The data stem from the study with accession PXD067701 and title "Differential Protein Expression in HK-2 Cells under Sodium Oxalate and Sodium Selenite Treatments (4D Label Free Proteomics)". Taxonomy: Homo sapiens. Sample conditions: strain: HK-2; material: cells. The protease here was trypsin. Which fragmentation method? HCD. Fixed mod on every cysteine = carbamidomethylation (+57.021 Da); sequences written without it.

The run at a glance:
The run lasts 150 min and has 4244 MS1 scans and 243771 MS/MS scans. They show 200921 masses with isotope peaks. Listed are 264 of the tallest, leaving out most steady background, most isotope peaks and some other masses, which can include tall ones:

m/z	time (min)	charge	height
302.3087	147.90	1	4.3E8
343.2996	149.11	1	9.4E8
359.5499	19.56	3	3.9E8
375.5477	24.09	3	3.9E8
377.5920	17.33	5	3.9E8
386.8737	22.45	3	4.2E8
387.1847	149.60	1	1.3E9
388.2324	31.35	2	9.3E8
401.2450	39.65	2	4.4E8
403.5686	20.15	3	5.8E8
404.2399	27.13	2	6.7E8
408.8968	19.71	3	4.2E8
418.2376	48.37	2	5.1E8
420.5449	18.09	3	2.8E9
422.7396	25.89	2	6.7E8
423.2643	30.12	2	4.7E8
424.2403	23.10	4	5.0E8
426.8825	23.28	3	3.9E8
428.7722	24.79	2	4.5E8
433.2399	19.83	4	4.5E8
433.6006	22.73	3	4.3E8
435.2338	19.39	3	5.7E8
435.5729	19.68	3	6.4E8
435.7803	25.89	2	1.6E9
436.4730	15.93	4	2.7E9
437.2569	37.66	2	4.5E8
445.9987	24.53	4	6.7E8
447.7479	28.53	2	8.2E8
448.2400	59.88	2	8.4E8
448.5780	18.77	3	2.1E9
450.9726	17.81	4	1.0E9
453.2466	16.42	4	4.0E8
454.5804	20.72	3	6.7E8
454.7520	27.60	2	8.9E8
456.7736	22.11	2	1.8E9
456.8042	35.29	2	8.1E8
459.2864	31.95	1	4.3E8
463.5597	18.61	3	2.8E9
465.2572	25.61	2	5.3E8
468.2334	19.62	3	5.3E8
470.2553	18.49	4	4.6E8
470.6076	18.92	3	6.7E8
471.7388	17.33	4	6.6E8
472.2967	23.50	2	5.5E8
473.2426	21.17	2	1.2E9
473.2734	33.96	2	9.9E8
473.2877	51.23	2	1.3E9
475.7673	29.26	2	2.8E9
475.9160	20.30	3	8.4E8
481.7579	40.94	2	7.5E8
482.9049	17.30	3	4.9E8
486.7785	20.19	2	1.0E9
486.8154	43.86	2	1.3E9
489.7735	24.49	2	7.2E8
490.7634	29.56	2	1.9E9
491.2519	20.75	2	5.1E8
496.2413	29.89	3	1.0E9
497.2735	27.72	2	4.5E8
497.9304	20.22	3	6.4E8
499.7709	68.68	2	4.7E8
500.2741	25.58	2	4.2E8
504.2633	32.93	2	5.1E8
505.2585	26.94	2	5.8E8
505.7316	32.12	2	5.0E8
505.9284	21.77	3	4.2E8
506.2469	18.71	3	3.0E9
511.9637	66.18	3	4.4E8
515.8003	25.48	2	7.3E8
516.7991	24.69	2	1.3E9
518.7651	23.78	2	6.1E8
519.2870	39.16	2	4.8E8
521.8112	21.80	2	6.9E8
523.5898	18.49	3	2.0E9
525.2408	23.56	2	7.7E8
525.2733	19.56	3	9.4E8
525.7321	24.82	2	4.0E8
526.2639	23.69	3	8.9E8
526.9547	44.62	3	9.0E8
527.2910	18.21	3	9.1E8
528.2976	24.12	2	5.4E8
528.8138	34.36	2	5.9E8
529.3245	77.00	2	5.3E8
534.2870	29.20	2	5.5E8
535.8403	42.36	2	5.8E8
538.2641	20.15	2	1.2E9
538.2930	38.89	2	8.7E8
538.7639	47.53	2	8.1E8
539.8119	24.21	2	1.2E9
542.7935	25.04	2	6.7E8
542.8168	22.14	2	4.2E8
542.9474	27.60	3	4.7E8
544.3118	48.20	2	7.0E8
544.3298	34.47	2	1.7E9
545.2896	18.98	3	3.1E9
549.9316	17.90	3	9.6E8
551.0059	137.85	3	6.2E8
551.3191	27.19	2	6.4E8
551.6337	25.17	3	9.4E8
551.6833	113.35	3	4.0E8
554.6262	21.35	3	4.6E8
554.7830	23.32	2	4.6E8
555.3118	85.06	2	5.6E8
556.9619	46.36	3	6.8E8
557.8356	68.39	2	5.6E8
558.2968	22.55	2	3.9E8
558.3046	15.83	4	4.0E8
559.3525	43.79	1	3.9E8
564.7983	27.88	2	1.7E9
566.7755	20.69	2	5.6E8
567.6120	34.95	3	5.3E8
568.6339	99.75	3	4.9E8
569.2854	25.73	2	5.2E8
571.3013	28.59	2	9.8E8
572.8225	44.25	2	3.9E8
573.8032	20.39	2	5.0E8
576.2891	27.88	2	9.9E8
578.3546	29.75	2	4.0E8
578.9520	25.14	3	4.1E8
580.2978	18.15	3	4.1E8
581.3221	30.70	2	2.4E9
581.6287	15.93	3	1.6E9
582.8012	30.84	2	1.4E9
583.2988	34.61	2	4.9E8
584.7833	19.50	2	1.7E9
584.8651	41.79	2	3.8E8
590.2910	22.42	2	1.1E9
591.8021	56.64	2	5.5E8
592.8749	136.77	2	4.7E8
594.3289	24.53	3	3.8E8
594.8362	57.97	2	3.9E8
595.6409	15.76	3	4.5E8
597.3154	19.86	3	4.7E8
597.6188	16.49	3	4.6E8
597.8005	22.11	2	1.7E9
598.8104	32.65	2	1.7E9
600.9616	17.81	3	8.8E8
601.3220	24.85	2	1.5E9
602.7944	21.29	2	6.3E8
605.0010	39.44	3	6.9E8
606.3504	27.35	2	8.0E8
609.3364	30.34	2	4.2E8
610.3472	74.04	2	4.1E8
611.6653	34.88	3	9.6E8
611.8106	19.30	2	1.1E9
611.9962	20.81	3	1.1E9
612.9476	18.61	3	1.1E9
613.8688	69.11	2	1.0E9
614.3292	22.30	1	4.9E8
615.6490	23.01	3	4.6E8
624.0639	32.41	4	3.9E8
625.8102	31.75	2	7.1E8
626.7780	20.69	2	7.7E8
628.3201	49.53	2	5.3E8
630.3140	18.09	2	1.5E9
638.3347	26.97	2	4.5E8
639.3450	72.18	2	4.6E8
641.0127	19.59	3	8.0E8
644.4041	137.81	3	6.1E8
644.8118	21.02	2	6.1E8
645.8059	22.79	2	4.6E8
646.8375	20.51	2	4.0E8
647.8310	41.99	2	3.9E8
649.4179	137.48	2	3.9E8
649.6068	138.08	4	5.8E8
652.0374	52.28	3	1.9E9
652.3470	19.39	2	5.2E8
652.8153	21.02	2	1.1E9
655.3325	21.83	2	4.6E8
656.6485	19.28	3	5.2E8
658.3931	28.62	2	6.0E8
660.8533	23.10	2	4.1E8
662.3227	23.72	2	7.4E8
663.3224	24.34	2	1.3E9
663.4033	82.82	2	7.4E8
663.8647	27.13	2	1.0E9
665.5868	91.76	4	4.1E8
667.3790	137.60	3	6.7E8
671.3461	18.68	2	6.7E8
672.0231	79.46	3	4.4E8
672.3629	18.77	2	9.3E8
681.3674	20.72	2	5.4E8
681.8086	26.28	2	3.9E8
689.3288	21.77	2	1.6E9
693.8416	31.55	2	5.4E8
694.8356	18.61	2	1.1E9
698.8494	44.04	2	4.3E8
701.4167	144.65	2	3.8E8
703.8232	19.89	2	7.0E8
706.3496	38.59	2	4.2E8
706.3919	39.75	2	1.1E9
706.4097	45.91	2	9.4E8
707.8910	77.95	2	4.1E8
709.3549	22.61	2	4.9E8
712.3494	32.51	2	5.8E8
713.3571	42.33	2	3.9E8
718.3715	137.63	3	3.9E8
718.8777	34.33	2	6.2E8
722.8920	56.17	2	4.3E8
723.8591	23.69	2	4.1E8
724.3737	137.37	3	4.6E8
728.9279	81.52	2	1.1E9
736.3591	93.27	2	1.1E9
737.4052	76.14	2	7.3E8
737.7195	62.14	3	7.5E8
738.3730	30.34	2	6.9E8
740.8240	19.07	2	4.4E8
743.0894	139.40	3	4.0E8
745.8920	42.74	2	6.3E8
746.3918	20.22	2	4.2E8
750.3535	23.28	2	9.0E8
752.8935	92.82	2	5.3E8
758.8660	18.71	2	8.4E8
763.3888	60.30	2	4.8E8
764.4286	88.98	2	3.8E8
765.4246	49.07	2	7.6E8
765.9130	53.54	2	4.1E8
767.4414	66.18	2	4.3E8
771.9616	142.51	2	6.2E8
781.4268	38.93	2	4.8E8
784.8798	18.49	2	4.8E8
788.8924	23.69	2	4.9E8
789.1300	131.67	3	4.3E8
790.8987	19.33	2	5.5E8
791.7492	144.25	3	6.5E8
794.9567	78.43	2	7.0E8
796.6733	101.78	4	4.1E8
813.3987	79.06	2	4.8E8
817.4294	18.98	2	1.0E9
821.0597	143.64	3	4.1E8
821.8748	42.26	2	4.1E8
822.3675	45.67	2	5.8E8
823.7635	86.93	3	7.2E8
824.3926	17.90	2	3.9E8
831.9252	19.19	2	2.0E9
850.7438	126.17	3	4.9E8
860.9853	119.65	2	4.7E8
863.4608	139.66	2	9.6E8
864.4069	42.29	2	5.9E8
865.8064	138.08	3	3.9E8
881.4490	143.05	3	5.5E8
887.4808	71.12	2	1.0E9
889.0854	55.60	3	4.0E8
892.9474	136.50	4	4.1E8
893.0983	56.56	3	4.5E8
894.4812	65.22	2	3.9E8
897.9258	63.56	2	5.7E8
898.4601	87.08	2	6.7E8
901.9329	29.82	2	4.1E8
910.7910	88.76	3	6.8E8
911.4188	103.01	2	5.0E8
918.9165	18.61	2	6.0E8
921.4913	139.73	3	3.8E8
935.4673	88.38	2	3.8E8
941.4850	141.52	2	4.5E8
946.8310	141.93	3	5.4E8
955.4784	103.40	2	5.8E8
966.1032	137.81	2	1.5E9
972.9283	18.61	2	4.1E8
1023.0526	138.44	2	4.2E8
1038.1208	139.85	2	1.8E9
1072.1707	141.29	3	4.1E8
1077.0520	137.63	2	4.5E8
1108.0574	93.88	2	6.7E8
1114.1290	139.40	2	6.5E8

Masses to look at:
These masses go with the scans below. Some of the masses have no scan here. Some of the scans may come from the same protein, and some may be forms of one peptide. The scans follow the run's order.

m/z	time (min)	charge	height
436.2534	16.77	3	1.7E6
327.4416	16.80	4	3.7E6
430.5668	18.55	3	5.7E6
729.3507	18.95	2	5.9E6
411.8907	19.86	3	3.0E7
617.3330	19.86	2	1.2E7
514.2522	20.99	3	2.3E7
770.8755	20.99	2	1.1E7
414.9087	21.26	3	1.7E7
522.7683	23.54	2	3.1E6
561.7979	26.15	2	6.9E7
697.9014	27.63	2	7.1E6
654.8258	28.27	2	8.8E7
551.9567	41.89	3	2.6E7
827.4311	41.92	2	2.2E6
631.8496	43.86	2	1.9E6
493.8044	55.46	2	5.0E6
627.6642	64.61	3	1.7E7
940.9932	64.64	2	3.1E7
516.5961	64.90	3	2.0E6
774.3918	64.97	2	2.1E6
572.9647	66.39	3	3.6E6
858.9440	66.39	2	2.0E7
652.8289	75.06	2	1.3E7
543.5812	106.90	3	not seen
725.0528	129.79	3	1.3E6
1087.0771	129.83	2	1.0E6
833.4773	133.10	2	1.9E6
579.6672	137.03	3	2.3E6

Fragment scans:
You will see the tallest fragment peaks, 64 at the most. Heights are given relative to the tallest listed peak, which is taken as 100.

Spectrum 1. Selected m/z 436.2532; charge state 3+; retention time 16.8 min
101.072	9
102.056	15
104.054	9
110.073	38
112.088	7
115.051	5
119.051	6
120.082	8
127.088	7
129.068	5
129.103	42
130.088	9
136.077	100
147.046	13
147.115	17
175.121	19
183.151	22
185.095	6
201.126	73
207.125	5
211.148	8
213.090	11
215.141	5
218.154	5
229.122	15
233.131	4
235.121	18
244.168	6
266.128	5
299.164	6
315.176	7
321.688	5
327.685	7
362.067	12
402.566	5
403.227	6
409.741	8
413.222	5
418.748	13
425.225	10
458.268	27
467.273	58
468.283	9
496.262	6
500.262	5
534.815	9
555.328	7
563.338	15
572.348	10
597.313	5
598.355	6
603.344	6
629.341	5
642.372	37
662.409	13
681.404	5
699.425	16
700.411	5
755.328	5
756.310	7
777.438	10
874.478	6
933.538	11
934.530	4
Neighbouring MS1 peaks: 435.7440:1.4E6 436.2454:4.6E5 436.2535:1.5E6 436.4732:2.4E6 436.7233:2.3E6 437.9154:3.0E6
First choice: YPIPHTTRPPK
Confidence: almost certain, 99%
Alternatives: none in contention
Source protein: Peripheral plasma membrane protein CASK (CASK, O14936)
Interpreted peaks: 110.07 (immonium H) | 112.09 (immonium R-NH3) | 129.10 (y1-H2O) | 130.09 (y1-NH3) | 136.08 (immonium Y) | 147.12 (y1) | 233.13 (a2) | 244.17 (y2) | 409.74 (y7-H2O²⁺) | 418.75 (y7²⁺) | 458.27 (y8-H2O²⁺) | 467.27 (y8²⁺) | 563.34 (y10-H2O²⁺) | 572.35 (y10²⁺) | 699.43 (y6) | 933.54 (y8)

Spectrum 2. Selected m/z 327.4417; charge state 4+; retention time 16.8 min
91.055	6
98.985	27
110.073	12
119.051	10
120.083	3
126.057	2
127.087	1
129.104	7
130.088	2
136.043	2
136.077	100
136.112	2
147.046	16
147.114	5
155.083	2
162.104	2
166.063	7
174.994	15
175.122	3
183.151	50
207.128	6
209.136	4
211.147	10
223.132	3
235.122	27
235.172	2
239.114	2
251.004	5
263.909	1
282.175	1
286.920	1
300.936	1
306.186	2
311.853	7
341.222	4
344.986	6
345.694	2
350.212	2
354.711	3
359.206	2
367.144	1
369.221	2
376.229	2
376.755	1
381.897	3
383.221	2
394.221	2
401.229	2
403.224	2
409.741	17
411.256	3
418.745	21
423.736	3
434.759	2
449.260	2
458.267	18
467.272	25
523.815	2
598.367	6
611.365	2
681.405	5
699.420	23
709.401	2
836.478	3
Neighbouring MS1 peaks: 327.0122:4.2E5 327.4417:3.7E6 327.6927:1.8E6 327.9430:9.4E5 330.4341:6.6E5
The same neutral mass as scan 1, in a different charge state and at about the same time. Recurring here: scan 1's y1, y6, y7²⁺ and y8²⁺.
First choice: YPIPHTTRPPK
Confidence: almost certain, 99%
Alternatives: none in contention
Source protein: Peripheral plasma membrane protein CASK (CASK, O14936)
Interpreted peaks: 110.07 (immonium H) | 129.10 (y1-H2O) | 130.09 (y1-NH3) | 136.08 (immonium Y) | 147.11 (y1) | 183.15 (internal-PI-CO) | 207.13 (internal-PH-CO) | 211.15 (internal-PI) | 235.12 (internal-PH) | 239.11 (internal-HT) | 311.85 (y8³⁺) | 341.22 (y3) | 350.21 (y6²⁺) | 359.21 (internal-TTR) | 381.90 (y10³⁺) | 409.74 (y7-H2O²⁺) | 418.75 (y7²⁺) | 458.27 (y8-H2O²⁺) | 467.27 (y8²⁺) | 523.82 (y9²⁺) | 598.37 (y5) | 681.41 (y6-H2O) | 699.42 (y6) | 836.48 (y7)

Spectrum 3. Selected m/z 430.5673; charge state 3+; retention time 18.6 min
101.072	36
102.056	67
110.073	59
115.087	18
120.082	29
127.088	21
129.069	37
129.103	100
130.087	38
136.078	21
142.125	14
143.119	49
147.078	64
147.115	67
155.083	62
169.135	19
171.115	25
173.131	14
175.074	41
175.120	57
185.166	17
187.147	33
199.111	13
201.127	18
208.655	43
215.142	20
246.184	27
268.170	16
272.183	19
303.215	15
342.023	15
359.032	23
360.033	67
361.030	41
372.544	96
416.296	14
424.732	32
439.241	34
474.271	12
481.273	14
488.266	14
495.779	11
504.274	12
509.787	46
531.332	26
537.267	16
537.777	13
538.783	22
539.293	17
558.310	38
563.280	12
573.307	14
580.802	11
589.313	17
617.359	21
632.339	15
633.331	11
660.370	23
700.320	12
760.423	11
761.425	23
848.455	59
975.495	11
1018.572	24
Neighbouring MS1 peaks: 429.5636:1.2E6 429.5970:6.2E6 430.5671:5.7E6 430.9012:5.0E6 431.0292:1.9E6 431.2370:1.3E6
First choice: SSPGLSTEDLKR
Confidence: almost certain, 99%
Alternatives: none in contention
Source protein: Peripheral plasma membrane protein CASK (CASK, O14936)
Interpreted peaks: 102.06 (immonium E) | 147.08 (a2) | 175.07 (b2) | 175.12 (y1) | 208.66 (y3²⁺) | 268.17 (internal-PGL) | 303.22 (y2) | 372.54 (y10³⁺) | 416.30 (y3) | 424.73 (y7²⁺) | 481.27 (y8²⁺) | 509.79 (y9²⁺) | 531.33 (y4) | 558.31 (y10²⁺) | 660.37 (y5) | 761.43 (y6) | 848.46 (y7) | 1018.57 (y9)

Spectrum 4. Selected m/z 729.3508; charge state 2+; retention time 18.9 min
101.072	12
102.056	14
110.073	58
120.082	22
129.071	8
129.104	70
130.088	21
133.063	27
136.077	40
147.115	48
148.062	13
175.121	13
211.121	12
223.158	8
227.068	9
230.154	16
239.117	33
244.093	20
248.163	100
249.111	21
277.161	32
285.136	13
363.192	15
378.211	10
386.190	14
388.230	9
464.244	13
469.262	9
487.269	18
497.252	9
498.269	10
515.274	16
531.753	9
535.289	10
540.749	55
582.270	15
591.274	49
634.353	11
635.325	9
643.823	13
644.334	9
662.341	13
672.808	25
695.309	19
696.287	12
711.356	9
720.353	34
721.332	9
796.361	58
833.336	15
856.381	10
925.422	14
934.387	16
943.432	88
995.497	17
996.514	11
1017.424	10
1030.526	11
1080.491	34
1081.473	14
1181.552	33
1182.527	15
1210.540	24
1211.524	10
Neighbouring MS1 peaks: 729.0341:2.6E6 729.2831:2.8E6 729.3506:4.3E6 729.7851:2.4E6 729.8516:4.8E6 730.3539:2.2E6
First choice: IYTHFTCATDTK
Confidence: almost certain, 99%
Alternatives: none in contention
Source protein: Guanine nucleotide-binding protein G(i) subunit alpha-2 (GNAI2, P04899) (or a close relative)
Interpreted peaks: 110.07 (immonium H) | 120.08 (immonium F) | 129.10 (y1-H2O) | 130.09 (y1-NH3) | 136.08 (immonium Y) | 147.12 (y1) | 211.12 (internal-TH-CO) | 230.15 (y2-H2O) | 239.12 (internal-TH) | 248.16 (y2) | 277.16 (b2) | 285.14 (internal-HF) | 363.19 (y3) | 378.21 (b3) | 386.19 (internal-THF) | 464.24 (y4) | 497.25 (b4-H2O) | 540.75 (y9²⁺) | 582.27 (y10-H2O²⁺) | 591.27 (y10²⁺) | 644.33 (b5-H2O) | 662.34 (b5) | 672.81 (y11²⁺) | 695.31 (y6) | 796.36 (y7) | 925.42 (y8-H2O) | 943.43 (y8) | 1080.49 (y9) | 1210.54 (b10)

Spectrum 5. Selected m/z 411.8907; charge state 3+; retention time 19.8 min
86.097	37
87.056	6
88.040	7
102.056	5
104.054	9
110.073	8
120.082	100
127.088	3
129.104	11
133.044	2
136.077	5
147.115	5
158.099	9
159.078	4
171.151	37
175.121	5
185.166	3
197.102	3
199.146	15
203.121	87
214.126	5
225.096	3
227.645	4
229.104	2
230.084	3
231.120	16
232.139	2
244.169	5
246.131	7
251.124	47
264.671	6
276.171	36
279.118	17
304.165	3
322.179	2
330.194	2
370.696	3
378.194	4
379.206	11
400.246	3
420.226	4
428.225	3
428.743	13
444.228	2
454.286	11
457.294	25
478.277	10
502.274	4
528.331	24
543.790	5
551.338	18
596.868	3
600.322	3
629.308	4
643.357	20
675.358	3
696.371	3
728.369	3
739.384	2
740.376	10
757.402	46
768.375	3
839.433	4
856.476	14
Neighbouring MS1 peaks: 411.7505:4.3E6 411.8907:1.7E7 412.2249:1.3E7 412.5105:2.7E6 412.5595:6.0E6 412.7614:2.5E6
First choice: FMVVNDAGRPK
Confidence: almost certain, 99%
Alternatives: none in contention
Source protein: Heat shock cognate 71 kDa protein (HSPA8, P11142)
Interpreted peaks: 87.06 (immonium N) | 88.04 (immonium D) | 104.05 (immonium M) | 120.08 (immonium F) | 129.10 (y1-H2O) | 147.12 (y1) | 171.15 (internal-VV-CO) | 199.15 (internal-VV) | 231.12 (internal-MV) | 244.17 (y2) | 251.12 (a2) | 264.67 (y5²⁺) | 279.12 (b2) | 322.18 (y6²⁺) | 370.70 (y7-NH3²⁺) | 378.19 (b3) | 379.21 (y7²⁺) | 420.23 (y8-NH3²⁺) | 428.74 (y8²⁺) | 457.29 (y4) | 478.28 (y9²⁺) | 528.33 (y5) | 543.79 (y10²⁺) | 643.36 (y6) | 739.38 (y7-H2O) | 740.38 (y7-NH3) | 757.40 (y7) | 839.43 (y8-NH3) | 856.48 (y8)

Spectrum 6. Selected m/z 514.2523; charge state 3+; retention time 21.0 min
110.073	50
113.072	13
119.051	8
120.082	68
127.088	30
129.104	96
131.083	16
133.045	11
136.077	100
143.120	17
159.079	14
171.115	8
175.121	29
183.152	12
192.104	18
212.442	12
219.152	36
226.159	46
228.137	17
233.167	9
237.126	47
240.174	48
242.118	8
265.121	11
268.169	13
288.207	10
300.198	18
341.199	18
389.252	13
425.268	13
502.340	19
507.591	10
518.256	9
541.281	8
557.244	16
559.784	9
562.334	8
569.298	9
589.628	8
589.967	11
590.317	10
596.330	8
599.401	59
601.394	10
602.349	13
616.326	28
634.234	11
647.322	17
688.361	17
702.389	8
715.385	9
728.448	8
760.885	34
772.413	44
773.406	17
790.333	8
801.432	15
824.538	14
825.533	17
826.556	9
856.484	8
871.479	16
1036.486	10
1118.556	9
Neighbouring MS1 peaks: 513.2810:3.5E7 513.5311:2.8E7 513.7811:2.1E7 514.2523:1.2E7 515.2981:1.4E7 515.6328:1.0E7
First choice: GTTYSCVGVFQHGK
Confidence: highly likely, 95%
Alternatives: none in contention
Source protein: Heat shock cognate 71 kDa protein (HSPA8, P11142) (or a close relative)
Interpreted peaks: 110.07 (immonium H) | 120.08 (immonium F) | 129.10 (y1-H2O) | 131.08 (a2) | 133.05 (immonium C(cam)) | 136.08 (immonium Y) | 159.08 (b2) | 242.12 (b3-H2O) | 341.20 (y3) | 559.78 (y10²⁺) | 616.33 (y5) | 715.39 (y6) | 772.41 (y7) | 871.48 (y8) | 1118.56 (y10)

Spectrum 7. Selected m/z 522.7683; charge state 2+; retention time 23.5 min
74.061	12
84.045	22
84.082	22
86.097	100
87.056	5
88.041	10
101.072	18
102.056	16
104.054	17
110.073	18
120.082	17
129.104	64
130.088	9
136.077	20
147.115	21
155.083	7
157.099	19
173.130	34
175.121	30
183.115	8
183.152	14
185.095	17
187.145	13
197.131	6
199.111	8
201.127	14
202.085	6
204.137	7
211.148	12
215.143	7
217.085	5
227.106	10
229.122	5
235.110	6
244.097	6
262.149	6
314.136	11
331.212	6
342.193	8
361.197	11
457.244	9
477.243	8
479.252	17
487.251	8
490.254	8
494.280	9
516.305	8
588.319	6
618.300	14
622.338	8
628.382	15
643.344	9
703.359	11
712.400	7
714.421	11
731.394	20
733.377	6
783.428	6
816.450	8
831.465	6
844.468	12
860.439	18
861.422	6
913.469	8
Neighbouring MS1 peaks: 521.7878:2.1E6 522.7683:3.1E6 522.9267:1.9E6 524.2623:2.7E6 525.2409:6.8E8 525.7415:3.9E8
First choice: SPELQEWR
Confidence: almost certain, 99%
Alternatives: none in contention
Source protein: Peripheral plasma membrane protein CASK (CASK, O14936) (or a close relative)
Interpreted peaks: 84.05 (immonium E-H2O) | 86.10 (immonium L/I) | 101.07 (immonium Q) | 102.06 (immonium E) | 157.10 (a2) | 175.12 (y1) | 185.10 (b2) | 314.14 (b3) | 361.20 (y2) | 479.25 (y7²⁺) | 490.25 (y3) | 618.30 (y4) | 731.39 (y5) | 860.44 (y6)

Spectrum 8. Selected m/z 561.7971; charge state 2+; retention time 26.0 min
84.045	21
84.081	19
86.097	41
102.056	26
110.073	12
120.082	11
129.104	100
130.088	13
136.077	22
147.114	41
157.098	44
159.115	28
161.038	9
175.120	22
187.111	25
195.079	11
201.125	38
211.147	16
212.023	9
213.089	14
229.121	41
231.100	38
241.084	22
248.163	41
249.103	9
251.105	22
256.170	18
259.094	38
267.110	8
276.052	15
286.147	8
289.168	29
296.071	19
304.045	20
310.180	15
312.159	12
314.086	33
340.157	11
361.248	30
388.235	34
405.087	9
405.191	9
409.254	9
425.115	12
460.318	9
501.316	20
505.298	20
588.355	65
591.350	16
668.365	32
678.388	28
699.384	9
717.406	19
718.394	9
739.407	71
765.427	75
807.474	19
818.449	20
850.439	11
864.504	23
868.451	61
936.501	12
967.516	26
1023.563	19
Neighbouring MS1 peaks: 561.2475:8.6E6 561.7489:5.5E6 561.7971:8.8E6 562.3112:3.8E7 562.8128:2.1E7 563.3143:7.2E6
First choice: EEVSSMVLTK
Confidence: almost certain, 99%
Alternatives: none in contention
Source protein: Heat shock cognate 71 kDa protein (HSPA8, P11142)
Interpreted peaks: 84.05 (immonium E-H2O) | 84.08 (immonium K-NH3) | 86.10 (immonium L/I) | 102.06 (a1) | 129.10 (y1-H2O) | 130.09 (y1-NH3) | 147.11 (y1) | 231.10 (a2) | 241.08 (b2-H2O) | 248.16 (y2) | 259.09 (b2) | 340.16 (b3-H2O) | 361.25 (y3) | 460.32 (y4) | 678.39 (y6) | 765.43 (y7)

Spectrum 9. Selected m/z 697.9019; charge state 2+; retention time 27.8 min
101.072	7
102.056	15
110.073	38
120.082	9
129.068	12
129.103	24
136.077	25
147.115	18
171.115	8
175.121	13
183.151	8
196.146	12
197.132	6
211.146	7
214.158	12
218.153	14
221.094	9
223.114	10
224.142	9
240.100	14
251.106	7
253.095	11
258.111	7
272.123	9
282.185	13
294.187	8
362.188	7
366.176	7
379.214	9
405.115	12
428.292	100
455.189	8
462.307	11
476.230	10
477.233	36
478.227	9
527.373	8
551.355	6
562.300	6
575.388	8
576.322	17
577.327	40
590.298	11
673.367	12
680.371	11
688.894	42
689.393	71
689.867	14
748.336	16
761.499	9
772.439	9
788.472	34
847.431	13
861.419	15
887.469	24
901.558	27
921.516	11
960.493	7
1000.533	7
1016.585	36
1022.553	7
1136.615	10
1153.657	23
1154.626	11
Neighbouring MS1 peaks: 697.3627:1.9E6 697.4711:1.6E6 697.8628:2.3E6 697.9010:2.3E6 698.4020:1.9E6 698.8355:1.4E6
First choice: QIHDLVLVGGSTR
Confidence: about even, 50%
Alternatives: QIHDIVLVGGSTR (about even, 50%)
Mass alone cannot separate the I and L versions.
Source protein: Heat shock cognate 71 kDa protein (HSPA8, P11142) (or a close relative)
Interpreted peaks, assuming the first: 101.07 (a1) | 110.07 (immonium H) | 175.12 (y1) | 214.16 (a2) | 224.14 (b2-H2O) | 362.19 (b3-NH3) | 379.21 (b3) | 476.23 (b4-H2O) | 576.32 (y6) | 577.33 (y11²⁺) | 590.30 (b5-NH3) | 688.89 (prec-H2O²⁺) | 788.47 (y8) | 901.56 (y9) | 1016.59 (y10) | 1136.62 (y11-NH3)

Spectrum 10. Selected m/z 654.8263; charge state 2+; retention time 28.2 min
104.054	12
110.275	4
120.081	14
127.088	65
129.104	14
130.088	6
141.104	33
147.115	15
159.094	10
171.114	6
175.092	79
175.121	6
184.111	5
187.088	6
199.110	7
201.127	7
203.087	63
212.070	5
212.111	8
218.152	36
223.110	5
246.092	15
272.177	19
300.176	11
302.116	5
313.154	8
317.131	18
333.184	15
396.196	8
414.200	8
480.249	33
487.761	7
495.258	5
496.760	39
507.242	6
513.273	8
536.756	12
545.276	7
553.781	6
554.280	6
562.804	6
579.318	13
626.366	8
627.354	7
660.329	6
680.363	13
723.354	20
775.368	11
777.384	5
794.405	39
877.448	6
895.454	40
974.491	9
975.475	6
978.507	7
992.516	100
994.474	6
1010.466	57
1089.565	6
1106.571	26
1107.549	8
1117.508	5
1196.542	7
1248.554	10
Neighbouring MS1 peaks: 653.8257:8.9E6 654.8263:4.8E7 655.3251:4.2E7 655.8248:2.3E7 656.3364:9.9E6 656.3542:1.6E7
First choice: AMNPTNTVFDAK
Confidence: almost certain, 99%
Alternatives: none in contention
Source protein: Heat shock cognate 71 kDa protein (HSPA8, P11142)
Interpreted peaks: 104.05 (immonium M) | 120.08 (immonium F) | 129.10 (y1-H2O) | 130.09 (y1-NH3) | 147.12 (y1) | 171.11 (internal-PT-CO) | 175.09 (a2) | 199.11 (internal-PT) | 201.13 (y2-NH3) | 203.09 (b2) | 218.15 (y2) | 246.09 (internal-MN) | 313.15 (internal-NPT) | 317.13 (b3) | 333.18 (y3) | 414.20 (internal-PTNT) | 480.25 (y4) | 487.76 (y9-H2O²⁺) | 496.76 (y9²⁺) | 513.27 (internal-PTNTV) | 545.28 (y10-NH3²⁺) | 553.78 (y10²⁺) | 554.28 (y10²⁺ isotope) | 579.32 (y5) | 680.36 (y6) | 777.38 (y7-NH3) | 794.41 (y7) | 877.45 (y8-H2O) | 895.45 (y8) | 974.49 (y9-H2O) | 975.48 (y9-NH3) | 992.52 (y9) | 1106.57 (y10)

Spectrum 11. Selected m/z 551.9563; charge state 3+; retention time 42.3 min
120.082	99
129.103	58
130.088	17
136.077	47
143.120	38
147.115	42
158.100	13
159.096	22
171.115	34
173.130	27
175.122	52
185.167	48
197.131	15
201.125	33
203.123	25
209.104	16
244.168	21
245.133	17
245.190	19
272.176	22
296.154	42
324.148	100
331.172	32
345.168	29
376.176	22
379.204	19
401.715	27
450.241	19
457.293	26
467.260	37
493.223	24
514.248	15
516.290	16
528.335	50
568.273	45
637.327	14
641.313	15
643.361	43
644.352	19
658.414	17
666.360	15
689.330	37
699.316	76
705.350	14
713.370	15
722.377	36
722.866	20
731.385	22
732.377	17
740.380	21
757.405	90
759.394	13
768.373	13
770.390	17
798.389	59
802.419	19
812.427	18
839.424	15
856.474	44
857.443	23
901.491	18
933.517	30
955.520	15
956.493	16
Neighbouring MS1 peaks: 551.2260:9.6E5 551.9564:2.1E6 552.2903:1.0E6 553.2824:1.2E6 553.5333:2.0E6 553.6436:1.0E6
Relative to scan 5, this peptide measures about 420.20 Da heavier. Recurring here: that scan's y1, y2, y4, y5, y6, y7, y7²⁺ and y8. Moved by the same mass: that scan's b2 to 699.32 (b5 here), b3 to 798.39 (b6 here).
First choice: HWPFMVVNDAGRPK
Confidence: almost certain, 99%
Alternatives: none in contention
Source protein: Heat shock cognate 71 kDa protein (HSPA8, P11142)
Interpreted peaks: 120.08 (immonium F) | 129.10 (y1-H2O) | 130.09 (y1-NH3) | 147.12 (y1) | 159.10 (immonium W) | 244.17 (y2) | 245.13 (internal-PF) | 296.15 (a2) | 324.15 (b2) | 376.18 (internal-PFM) | 379.20 (y7²⁺) | 457.29 (y4) | 528.34 (y5) | 568.27 (b4) | 643.36 (y6) | 699.32 (b5) | 740.38 (y7-NH3) | 757.41 (y7) | 770.39 (a6) | 798.39 (b6) | 856.47 (y8)

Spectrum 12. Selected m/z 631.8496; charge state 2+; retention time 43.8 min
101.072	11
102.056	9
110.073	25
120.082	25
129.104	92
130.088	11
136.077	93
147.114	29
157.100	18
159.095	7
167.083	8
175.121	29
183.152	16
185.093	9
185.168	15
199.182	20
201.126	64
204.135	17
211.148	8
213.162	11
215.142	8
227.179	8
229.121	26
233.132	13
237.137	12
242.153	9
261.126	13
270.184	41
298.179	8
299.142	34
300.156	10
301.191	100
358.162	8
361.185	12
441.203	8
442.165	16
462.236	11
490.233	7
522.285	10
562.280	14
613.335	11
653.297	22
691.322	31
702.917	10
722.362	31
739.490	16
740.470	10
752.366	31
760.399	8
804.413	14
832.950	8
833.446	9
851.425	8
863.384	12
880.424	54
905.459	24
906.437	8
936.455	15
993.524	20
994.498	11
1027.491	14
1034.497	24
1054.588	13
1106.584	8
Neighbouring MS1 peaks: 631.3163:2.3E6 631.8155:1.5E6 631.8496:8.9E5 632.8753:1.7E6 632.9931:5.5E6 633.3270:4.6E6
First choice: GVLIQVYEGER
Confidence: almost certain, 99%
Alternatives: none in contention
Source protein: Heat shock cognate 71 kDa protein (HSPA8, P11142) (or a close relative)
Interpreted peaks: 101.07 (immonium Q) | 102.06 (immonium E) | 129.10 (a2) | 136.08 (immonium Y) | 157.10 (b2) | 175.12 (y1) | 270.18 (b3) | 361.19 (y3) | 490.23 (y4) | 653.30 (y5) | 752.37 (y6) | 880.42 (y7) | 993.52 (y8) | 1106.58 (y9)

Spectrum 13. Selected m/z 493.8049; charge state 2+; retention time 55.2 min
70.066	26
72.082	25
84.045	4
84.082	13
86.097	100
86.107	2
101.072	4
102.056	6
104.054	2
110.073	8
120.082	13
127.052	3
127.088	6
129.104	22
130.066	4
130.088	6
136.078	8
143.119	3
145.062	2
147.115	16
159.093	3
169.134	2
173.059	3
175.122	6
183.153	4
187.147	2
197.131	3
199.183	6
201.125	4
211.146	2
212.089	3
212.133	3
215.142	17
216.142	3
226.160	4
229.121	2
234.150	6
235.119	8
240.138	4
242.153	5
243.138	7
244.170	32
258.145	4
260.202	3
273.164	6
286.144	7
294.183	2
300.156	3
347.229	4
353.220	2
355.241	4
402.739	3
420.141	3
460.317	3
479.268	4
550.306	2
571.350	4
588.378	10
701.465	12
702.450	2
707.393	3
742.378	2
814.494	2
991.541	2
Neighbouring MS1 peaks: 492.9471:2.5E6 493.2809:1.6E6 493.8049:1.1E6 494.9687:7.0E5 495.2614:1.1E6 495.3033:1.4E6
First choice: GDIIQIISK
Confidence: almost certain, 99%
Alternatives: none in contention
Source protein: Peripheral plasma membrane protein CASK (CASK, O14936)
Interpreted peaks: 84.05 (immonium Q-NH3) | 84.08 (immonium K-NH3) | 86.10 (immonium L/I) | 101.07 (immonium Q) | 129.10 (y1-H2O) | 130.09 (y1-NH3) | 145.06 (a2) | 147.12 (y1) | 173.06 (b2) | 234.15 (y2) | 258.15 (a3) | 286.14 (b3) | 347.23 (y3) | 355.24 (internal-IIQ) | 460.32 (y4) | 571.35 (y5-NH3) | 588.38 (y5) | 701.47 (y6)

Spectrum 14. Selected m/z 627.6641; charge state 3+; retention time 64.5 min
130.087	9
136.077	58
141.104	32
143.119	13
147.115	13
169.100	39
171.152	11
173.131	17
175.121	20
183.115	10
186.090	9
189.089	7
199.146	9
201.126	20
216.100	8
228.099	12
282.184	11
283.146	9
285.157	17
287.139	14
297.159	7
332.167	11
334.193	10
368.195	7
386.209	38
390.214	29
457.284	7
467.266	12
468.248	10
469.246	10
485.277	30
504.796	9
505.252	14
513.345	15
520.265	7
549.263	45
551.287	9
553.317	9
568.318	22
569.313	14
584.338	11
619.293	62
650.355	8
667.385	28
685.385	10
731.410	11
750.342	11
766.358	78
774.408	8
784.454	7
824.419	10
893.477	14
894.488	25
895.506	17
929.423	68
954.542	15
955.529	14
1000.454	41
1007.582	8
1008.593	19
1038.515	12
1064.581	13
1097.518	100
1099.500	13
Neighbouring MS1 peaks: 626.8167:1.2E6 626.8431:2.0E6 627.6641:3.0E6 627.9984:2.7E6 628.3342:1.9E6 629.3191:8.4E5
First choice: VTNAVVTVPAYFNDSQR
Confidence: almost certain, 99%
Alternatives: none in contention
Source protein: Heat shock cognate 71 kDa protein (HSPA8, P11142)
Interpreted peaks: 136.08 (immonium Y) | 141.10 (internal-PA-CO) | 169.10 (internal-PA) | 171.15 (internal-VV-CO) | 173.13 (a2) | 175.12 (y1) | 183.12 (b2-H2O) | 186.09 (internal-NA) | 199.15 (internal-VV) | 201.13 (b2) | 216.10 (internal-TN) | 285.16 (internal-NAV) | 287.14 (internal-TNA) | 297.16 (b3-H2O) | 332.17 (internal-PAY) | 368.20 (b4-H2O) | 386.21 (b4) | 390.21 (y3) | 457.28 (a5) | 467.27 (b5-H2O) | 468.25 (b5-NH3) | 485.28 (b5) | 505.25 (y4) | 549.26 (y9²⁺) | 584.34 (b6) | 619.29 (y5) | 667.39 (b7-H2O) | 685.39 (b7) | 766.36 (y6) | 784.45 (b8) | 929.42 (y7) | 1000.45 (y8) | 1097.52 (y9)

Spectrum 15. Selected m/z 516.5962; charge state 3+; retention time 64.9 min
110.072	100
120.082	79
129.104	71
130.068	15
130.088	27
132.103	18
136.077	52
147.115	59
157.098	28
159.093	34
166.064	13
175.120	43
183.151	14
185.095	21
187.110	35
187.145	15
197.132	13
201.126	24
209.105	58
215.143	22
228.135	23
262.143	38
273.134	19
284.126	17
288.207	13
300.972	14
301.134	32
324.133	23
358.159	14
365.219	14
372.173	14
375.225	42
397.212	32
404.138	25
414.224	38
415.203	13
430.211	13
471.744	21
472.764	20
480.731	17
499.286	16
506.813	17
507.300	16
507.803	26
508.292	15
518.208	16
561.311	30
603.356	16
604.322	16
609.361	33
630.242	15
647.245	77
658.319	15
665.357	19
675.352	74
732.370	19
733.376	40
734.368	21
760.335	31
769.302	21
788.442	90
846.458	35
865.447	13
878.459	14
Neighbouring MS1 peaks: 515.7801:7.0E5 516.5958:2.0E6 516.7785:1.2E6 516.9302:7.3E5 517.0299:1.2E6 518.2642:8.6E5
First choice: DKCNEIINWLDK
Confidence: almost certain, 99%
Alternatives: none in contention
Source protein: Heat shock cognate 71 kDa protein (HSPA8, P11142)
Interpreted peaks: 129.10 (y1-H2O) | 130.09 (y1-NH3) | 147.12 (y1) | 159.09 (immonium W) | 262.14 (y2) | 324.13 (b5²⁺) | 375.23 (y3) | 415.20 (internal-WLD) | 518.21 (b4) | 561.31 (y4) | 647.25 (b5) | 658.32 (y5-NH3) | 675.35 (y5) | 760.34 (b6) | 788.44 (y6)

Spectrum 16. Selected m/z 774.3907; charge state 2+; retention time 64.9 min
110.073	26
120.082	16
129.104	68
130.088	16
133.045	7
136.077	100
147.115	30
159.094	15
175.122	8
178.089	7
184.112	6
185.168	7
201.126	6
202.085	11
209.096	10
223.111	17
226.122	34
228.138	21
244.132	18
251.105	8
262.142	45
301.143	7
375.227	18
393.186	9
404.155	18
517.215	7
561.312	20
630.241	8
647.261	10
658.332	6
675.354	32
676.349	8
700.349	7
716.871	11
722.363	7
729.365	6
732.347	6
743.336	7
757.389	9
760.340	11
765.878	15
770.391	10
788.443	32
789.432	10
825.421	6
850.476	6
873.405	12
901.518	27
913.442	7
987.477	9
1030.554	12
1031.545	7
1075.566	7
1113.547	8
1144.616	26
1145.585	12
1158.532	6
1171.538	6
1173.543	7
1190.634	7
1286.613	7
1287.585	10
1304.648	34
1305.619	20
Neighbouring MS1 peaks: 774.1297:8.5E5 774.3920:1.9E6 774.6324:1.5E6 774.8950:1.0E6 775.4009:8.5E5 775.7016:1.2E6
Same neutral mass as scan 15, at another charge and at about the same time. Recurring here: scan 15's b5, b6, y1, y2, y3, y4, y5 and y6.
First choice: DKCNEIINWLDK
Confidence: almost certain, 99%
Alternatives: none in contention
Source protein: Heat shock cognate 71 kDa protein (HSPA8, P11142)
Interpreted peaks: 129.10 (y1-H2O) | 130.09 (y1-NH3) | 133.05 (immonium C(cam)) | 147.12 (y1) | 159.09 (immonium W) | 226.12 (b2-H2O) | 228.14 (internal-IN) | 244.13 (b2) | 262.14 (y2) | 375.23 (y3) | 404.16 (b3) | 517.22 (internal-CNEI) | 561.31 (y4) | 647.26 (b5) | 658.33 (y5-NH3) | 675.35 (y5) | 716.87 (y11²⁺) | 760.34 (b6) | 765.88 (prec-NH3²⁺) | 788.44 (y6) | 873.41 (b7) | 901.52 (y7) | 987.48 (b8) | 1030.55 (y8) | 1144.62 (y9) | 1173.54 (b9) | 1286.61 (b10) | 1287.59 (y10-NH3) | 1304.65 (y10)

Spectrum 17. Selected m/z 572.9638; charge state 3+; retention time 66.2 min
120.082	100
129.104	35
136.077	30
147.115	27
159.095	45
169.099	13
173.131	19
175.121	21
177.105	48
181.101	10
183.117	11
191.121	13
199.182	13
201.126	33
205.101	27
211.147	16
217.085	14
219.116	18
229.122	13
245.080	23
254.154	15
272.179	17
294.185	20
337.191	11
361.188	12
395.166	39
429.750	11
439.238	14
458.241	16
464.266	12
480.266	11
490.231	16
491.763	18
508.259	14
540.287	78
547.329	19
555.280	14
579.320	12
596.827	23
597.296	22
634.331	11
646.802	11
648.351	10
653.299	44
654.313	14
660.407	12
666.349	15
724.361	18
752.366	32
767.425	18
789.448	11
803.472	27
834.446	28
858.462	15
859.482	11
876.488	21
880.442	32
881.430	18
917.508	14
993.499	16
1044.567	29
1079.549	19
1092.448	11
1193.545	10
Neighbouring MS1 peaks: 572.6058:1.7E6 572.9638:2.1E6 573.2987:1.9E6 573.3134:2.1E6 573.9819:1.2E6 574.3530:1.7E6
Compared with scan 12, this peptide measures about 454.18 Da heavier. The peaks in common include scan 12's y1, y3, y4, y5, y6 and y7. Shifted by that mass: that scan's b3 to 724.36 (b7 here).
First choice: DNQPGVLIQVYEGER
Confidence: highly likely, 85%
Alternatives: something else (less likely, 15%)
Source protein: Heat shock cognate 71 kDa protein (HSPA8, P11142) (or a close relative)
Interpreted peaks: 136.08 (immonium Y) | 175.12 (y1) | 181.10 (y3²⁺) | 361.19 (y3) | 490.23 (y4) | 653.30 (y5) | 724.36 (b7) | 752.37 (y6) | 880.44 (y7) | 993.50 (y8)

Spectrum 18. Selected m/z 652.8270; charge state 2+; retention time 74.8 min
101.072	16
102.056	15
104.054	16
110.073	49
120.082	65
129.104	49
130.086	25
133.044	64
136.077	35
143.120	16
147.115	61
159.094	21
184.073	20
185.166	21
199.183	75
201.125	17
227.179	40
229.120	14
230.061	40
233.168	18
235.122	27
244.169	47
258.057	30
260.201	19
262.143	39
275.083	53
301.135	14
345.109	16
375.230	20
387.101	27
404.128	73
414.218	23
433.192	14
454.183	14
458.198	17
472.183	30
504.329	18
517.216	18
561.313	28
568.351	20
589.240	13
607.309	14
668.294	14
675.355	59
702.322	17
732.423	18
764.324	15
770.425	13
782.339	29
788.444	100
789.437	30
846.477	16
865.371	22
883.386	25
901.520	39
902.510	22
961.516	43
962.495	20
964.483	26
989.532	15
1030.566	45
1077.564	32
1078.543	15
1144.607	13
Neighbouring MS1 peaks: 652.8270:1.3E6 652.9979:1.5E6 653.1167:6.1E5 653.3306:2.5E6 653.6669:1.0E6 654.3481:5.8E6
Compared with scan 15, the neutral mass is about 243.13 Da lighter. The peaks in common include that scan's y1, y2, y3, y4, y5 and y6. Shifted by that mass: scan 15's b4 to 275.08 (b2 here), b5 to 404.13 (b3 here), b6 to 517.22 (b4 here).
First choice: CNEIINWLDK
Confidence: almost certain, 99%
Alternatives: none in contention
Source protein: Heat shock cognate 71 kDa protein (HSPA8, P11142)
Interpreted peaks: 102.06 (immonium E) | 129.10 (y1-H2O) | 130.09 (y1-NH3) | 133.04 (a1) | 147.12 (y1) | 159.09 (immonium W) | 258.06 (b2-NH3) | 262.14 (y2) | 275.08 (b2) | 375.23 (y3) | 387.10 (b3-NH3) | 404.13 (b3) | 414.22 (internal-INW) | 517.22 (b4) | 561.31 (y4) | 675.36 (y5) | 770.43 (y6-H2O) | 788.44 (y6) | 901.52 (y7) | 1030.57 (y8) | 1144.61 (y9)

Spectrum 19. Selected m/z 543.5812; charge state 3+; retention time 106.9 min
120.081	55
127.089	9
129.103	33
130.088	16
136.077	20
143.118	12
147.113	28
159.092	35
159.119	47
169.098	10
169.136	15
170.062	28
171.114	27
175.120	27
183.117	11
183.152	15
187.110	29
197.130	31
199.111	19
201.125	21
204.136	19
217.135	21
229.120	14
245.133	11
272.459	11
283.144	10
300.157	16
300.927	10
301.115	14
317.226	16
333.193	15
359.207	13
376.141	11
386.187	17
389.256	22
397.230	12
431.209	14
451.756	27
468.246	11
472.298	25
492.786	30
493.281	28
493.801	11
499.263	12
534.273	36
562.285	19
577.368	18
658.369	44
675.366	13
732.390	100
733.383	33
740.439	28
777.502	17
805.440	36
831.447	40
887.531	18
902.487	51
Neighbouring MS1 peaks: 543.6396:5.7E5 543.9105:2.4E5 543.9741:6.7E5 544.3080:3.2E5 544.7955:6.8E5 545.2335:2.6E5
First choice: no peptide assigned

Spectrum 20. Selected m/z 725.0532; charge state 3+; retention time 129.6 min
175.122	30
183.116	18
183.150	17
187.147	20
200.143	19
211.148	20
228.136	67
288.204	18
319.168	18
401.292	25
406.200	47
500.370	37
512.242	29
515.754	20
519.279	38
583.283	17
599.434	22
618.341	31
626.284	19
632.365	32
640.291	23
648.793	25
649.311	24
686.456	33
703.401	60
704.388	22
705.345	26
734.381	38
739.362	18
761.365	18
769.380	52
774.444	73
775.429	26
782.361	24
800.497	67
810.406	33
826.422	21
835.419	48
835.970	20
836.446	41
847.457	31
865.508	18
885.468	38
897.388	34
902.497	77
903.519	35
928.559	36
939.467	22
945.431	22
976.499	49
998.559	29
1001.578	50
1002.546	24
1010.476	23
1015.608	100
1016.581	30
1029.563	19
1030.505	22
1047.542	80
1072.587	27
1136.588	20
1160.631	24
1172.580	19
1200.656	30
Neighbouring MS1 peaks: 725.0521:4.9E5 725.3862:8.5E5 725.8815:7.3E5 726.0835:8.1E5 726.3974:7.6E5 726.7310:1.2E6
First choice: INPDEAVAYGAAVQAAILSGDK
Confidence: almost certain, 99%
Alternatives: none in contention
Source protein: Heat shock cognate 71 kDa protein (HSPA8, P11142)
Interpreted peaks: 200.14 (a2) | 228.14 (b2) | 406.20 (y4) | 519.28 (y5) | 632.37 (y6) | 640.29 (b6) | 703.40 (y7) | 739.36 (b7) | 774.44 (y8) | 810.41 (b8) | 885.47 (y9-NH3) | 902.50 (y9) | 1001.58 (y10) | 1030.51 (y21²⁺) | 1072.59 (y11) | 1172.58 (b12) | 1200.66 (y13)

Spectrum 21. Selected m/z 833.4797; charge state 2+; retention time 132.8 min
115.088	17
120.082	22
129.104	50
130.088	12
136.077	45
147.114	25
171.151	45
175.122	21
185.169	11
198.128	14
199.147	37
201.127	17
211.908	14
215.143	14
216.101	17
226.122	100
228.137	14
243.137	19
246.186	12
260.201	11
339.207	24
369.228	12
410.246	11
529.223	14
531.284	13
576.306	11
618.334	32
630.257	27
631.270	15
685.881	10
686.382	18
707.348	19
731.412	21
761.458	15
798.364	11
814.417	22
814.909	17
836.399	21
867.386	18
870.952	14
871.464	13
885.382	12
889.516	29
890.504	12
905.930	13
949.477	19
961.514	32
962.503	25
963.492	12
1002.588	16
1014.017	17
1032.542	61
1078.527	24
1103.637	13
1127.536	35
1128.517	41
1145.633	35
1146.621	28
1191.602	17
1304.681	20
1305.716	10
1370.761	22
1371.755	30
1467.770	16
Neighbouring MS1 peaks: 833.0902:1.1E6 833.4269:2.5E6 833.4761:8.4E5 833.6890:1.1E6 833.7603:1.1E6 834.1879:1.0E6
First choice: VVYSNTIQSIMAIVK
Confidence: almost certain, 99%
Alternatives: none in contention
Source protein: Guanine nucleotide-binding protein G(i) subunit alpha-2 (GNAI2, P04899)
Interpreted peaks: 129.10 (y1-H2O) | 130.09 (y1-NH3) | 136.08 (immonium Y) | 147.11 (y1) | 171.15 (a2) | 199.15 (b2) | 246.19 (y2) | 761.46 (y7) | 889.52 (y8) | 1002.59 (y9) | 1103.64 (y10) | 1467.77 (y13)

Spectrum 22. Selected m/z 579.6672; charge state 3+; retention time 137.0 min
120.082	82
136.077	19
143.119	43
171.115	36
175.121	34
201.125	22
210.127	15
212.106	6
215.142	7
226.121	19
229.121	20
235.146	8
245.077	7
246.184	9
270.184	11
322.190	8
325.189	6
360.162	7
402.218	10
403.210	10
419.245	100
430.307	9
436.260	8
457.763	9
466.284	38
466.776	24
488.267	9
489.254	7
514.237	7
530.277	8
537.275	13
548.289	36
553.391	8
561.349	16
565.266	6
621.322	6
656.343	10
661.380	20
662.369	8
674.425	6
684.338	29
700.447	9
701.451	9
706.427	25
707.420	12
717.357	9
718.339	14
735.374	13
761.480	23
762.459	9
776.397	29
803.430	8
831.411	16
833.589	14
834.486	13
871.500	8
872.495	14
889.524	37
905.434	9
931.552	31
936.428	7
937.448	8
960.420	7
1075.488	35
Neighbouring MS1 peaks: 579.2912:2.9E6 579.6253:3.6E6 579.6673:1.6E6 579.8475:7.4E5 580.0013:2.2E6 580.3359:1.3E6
Relative to scan 21, the neutral mass is about 71.03 Da heavier. The peaks in common include that scan's y2 and y8. Shifted by that mass: scan 21's b2 to 270.18 (b3 here).
First choice: AVVYSNTIQSIMAIVK
Confidence: almost certain, 99%
Alternatives: none in contention
Source protein: Guanine nucleotide-binding protein G(i) subunit alpha-2 (GNAI2, P04899)
Interpreted peaks: 136.08 (immonium Y) | 143.12 (a2) | 171.12 (b2) | 246.18 (y2) | 270.18 (b3) | 430.31 (y4) | 436.26 (y8-H2O²⁺) | 561.35 (y5) | 674.43 (y6) | 717.36 (b7-H2O) | 718.34 (b7-NH3) | 735.37 (b7) | 872.50 (y8-NH3) | 889.52 (y8)

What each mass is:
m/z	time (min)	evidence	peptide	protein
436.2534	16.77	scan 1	YPIPHTTRPPK	CASK
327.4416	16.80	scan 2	YPIPHTTRPPK	CASK
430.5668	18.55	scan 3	SSPGLSTEDLKR	CASK
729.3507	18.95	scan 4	IYTHFTCATDTK	GNAI2 (or a close relative)
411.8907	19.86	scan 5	FMVVNDAGRPK	HSPA8
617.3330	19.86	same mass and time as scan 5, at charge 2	FMVVNDAGRPK	HSPA8
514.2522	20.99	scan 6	GTTYSCVGVFQHGK	HSPA8 (or a close relative)
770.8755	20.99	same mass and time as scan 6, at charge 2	GTTYSCVGVFQHGK	HSPA8 (or a close relative)
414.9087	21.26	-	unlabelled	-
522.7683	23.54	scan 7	SPELQEWR	CASK (or a close relative)
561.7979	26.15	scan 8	EEVSSMVLTK	HSPA8
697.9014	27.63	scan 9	QIHDLVLVGGSTR (I or L uncertain)	HSPA8 (or a close relative)
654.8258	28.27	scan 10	AMNPTNTVFDAK	HSPA8
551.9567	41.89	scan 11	HWPFMVVNDAGRPK	HSPA8
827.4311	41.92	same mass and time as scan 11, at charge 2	HWPFMVVNDAGRPK	HSPA8
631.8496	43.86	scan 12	GVLIQVYEGER	HSPA8 (or a close relative)
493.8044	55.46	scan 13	GDIIQIISK	CASK
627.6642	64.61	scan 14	VTNAVVTVPAYFNDSQR	HSPA8
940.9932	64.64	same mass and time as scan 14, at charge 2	VTNAVVTVPAYFNDSQR	HSPA8
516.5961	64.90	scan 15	DKCNEIINWLDK	HSPA8
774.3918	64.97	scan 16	DKCNEIINWLDK	HSPA8
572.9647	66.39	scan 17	DNQPGVLIQVYEGER	HSPA8 (or a close relative)
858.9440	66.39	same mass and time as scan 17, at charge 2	DNQPGVLIQVYEGER	HSPA8 (or a close relative)
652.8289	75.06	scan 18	CNEIINWLDK	HSPA8
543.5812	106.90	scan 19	unlabelled	-
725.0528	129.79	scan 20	INPDEAVAYGAAVQAAILSGDK	HSPA8
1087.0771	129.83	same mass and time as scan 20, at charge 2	INPDEAVAYGAAVQAAILSGDK	HSPA8
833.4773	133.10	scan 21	VVYSNTIQSIMAIVK	GNAI2
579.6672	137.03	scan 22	AVVYSNTIQSIMAIVK	GNAI2

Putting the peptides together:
- Scans 1, 2, 3, 7 and 13: 4 peptides of Peripheral plasma membrane protein CASK (CASK, O14936). These scans cover residues 50-61, 643-651, 674-681 and 769-779 of its 926 residues. 1 of the peptides could also come from a close relative.
- Scans 4, 21 and 22: 3 peptides of Guanine nucleotide-binding protein G(i) subunit alpha-2 (GNAI2, P04899). These scans cover residues 71-86 and 320-331 of its 355 residues. 1 of the peptides could also come from a close relative.
- Scans 5, 6, 8, 9, 10, 11, 12, 14, 15, 16, 17, 18 and 20: 12 peptides of Heat shock cognate 71 kDa protein (HSPA8, P11142). These scans cover residues 12-25, 60-71, 89-102, 117-126, 139-155, 330-342, 363-384, 433-447 and 572-583 of its 646 residues. 4 of the peptides could also come from a close relative.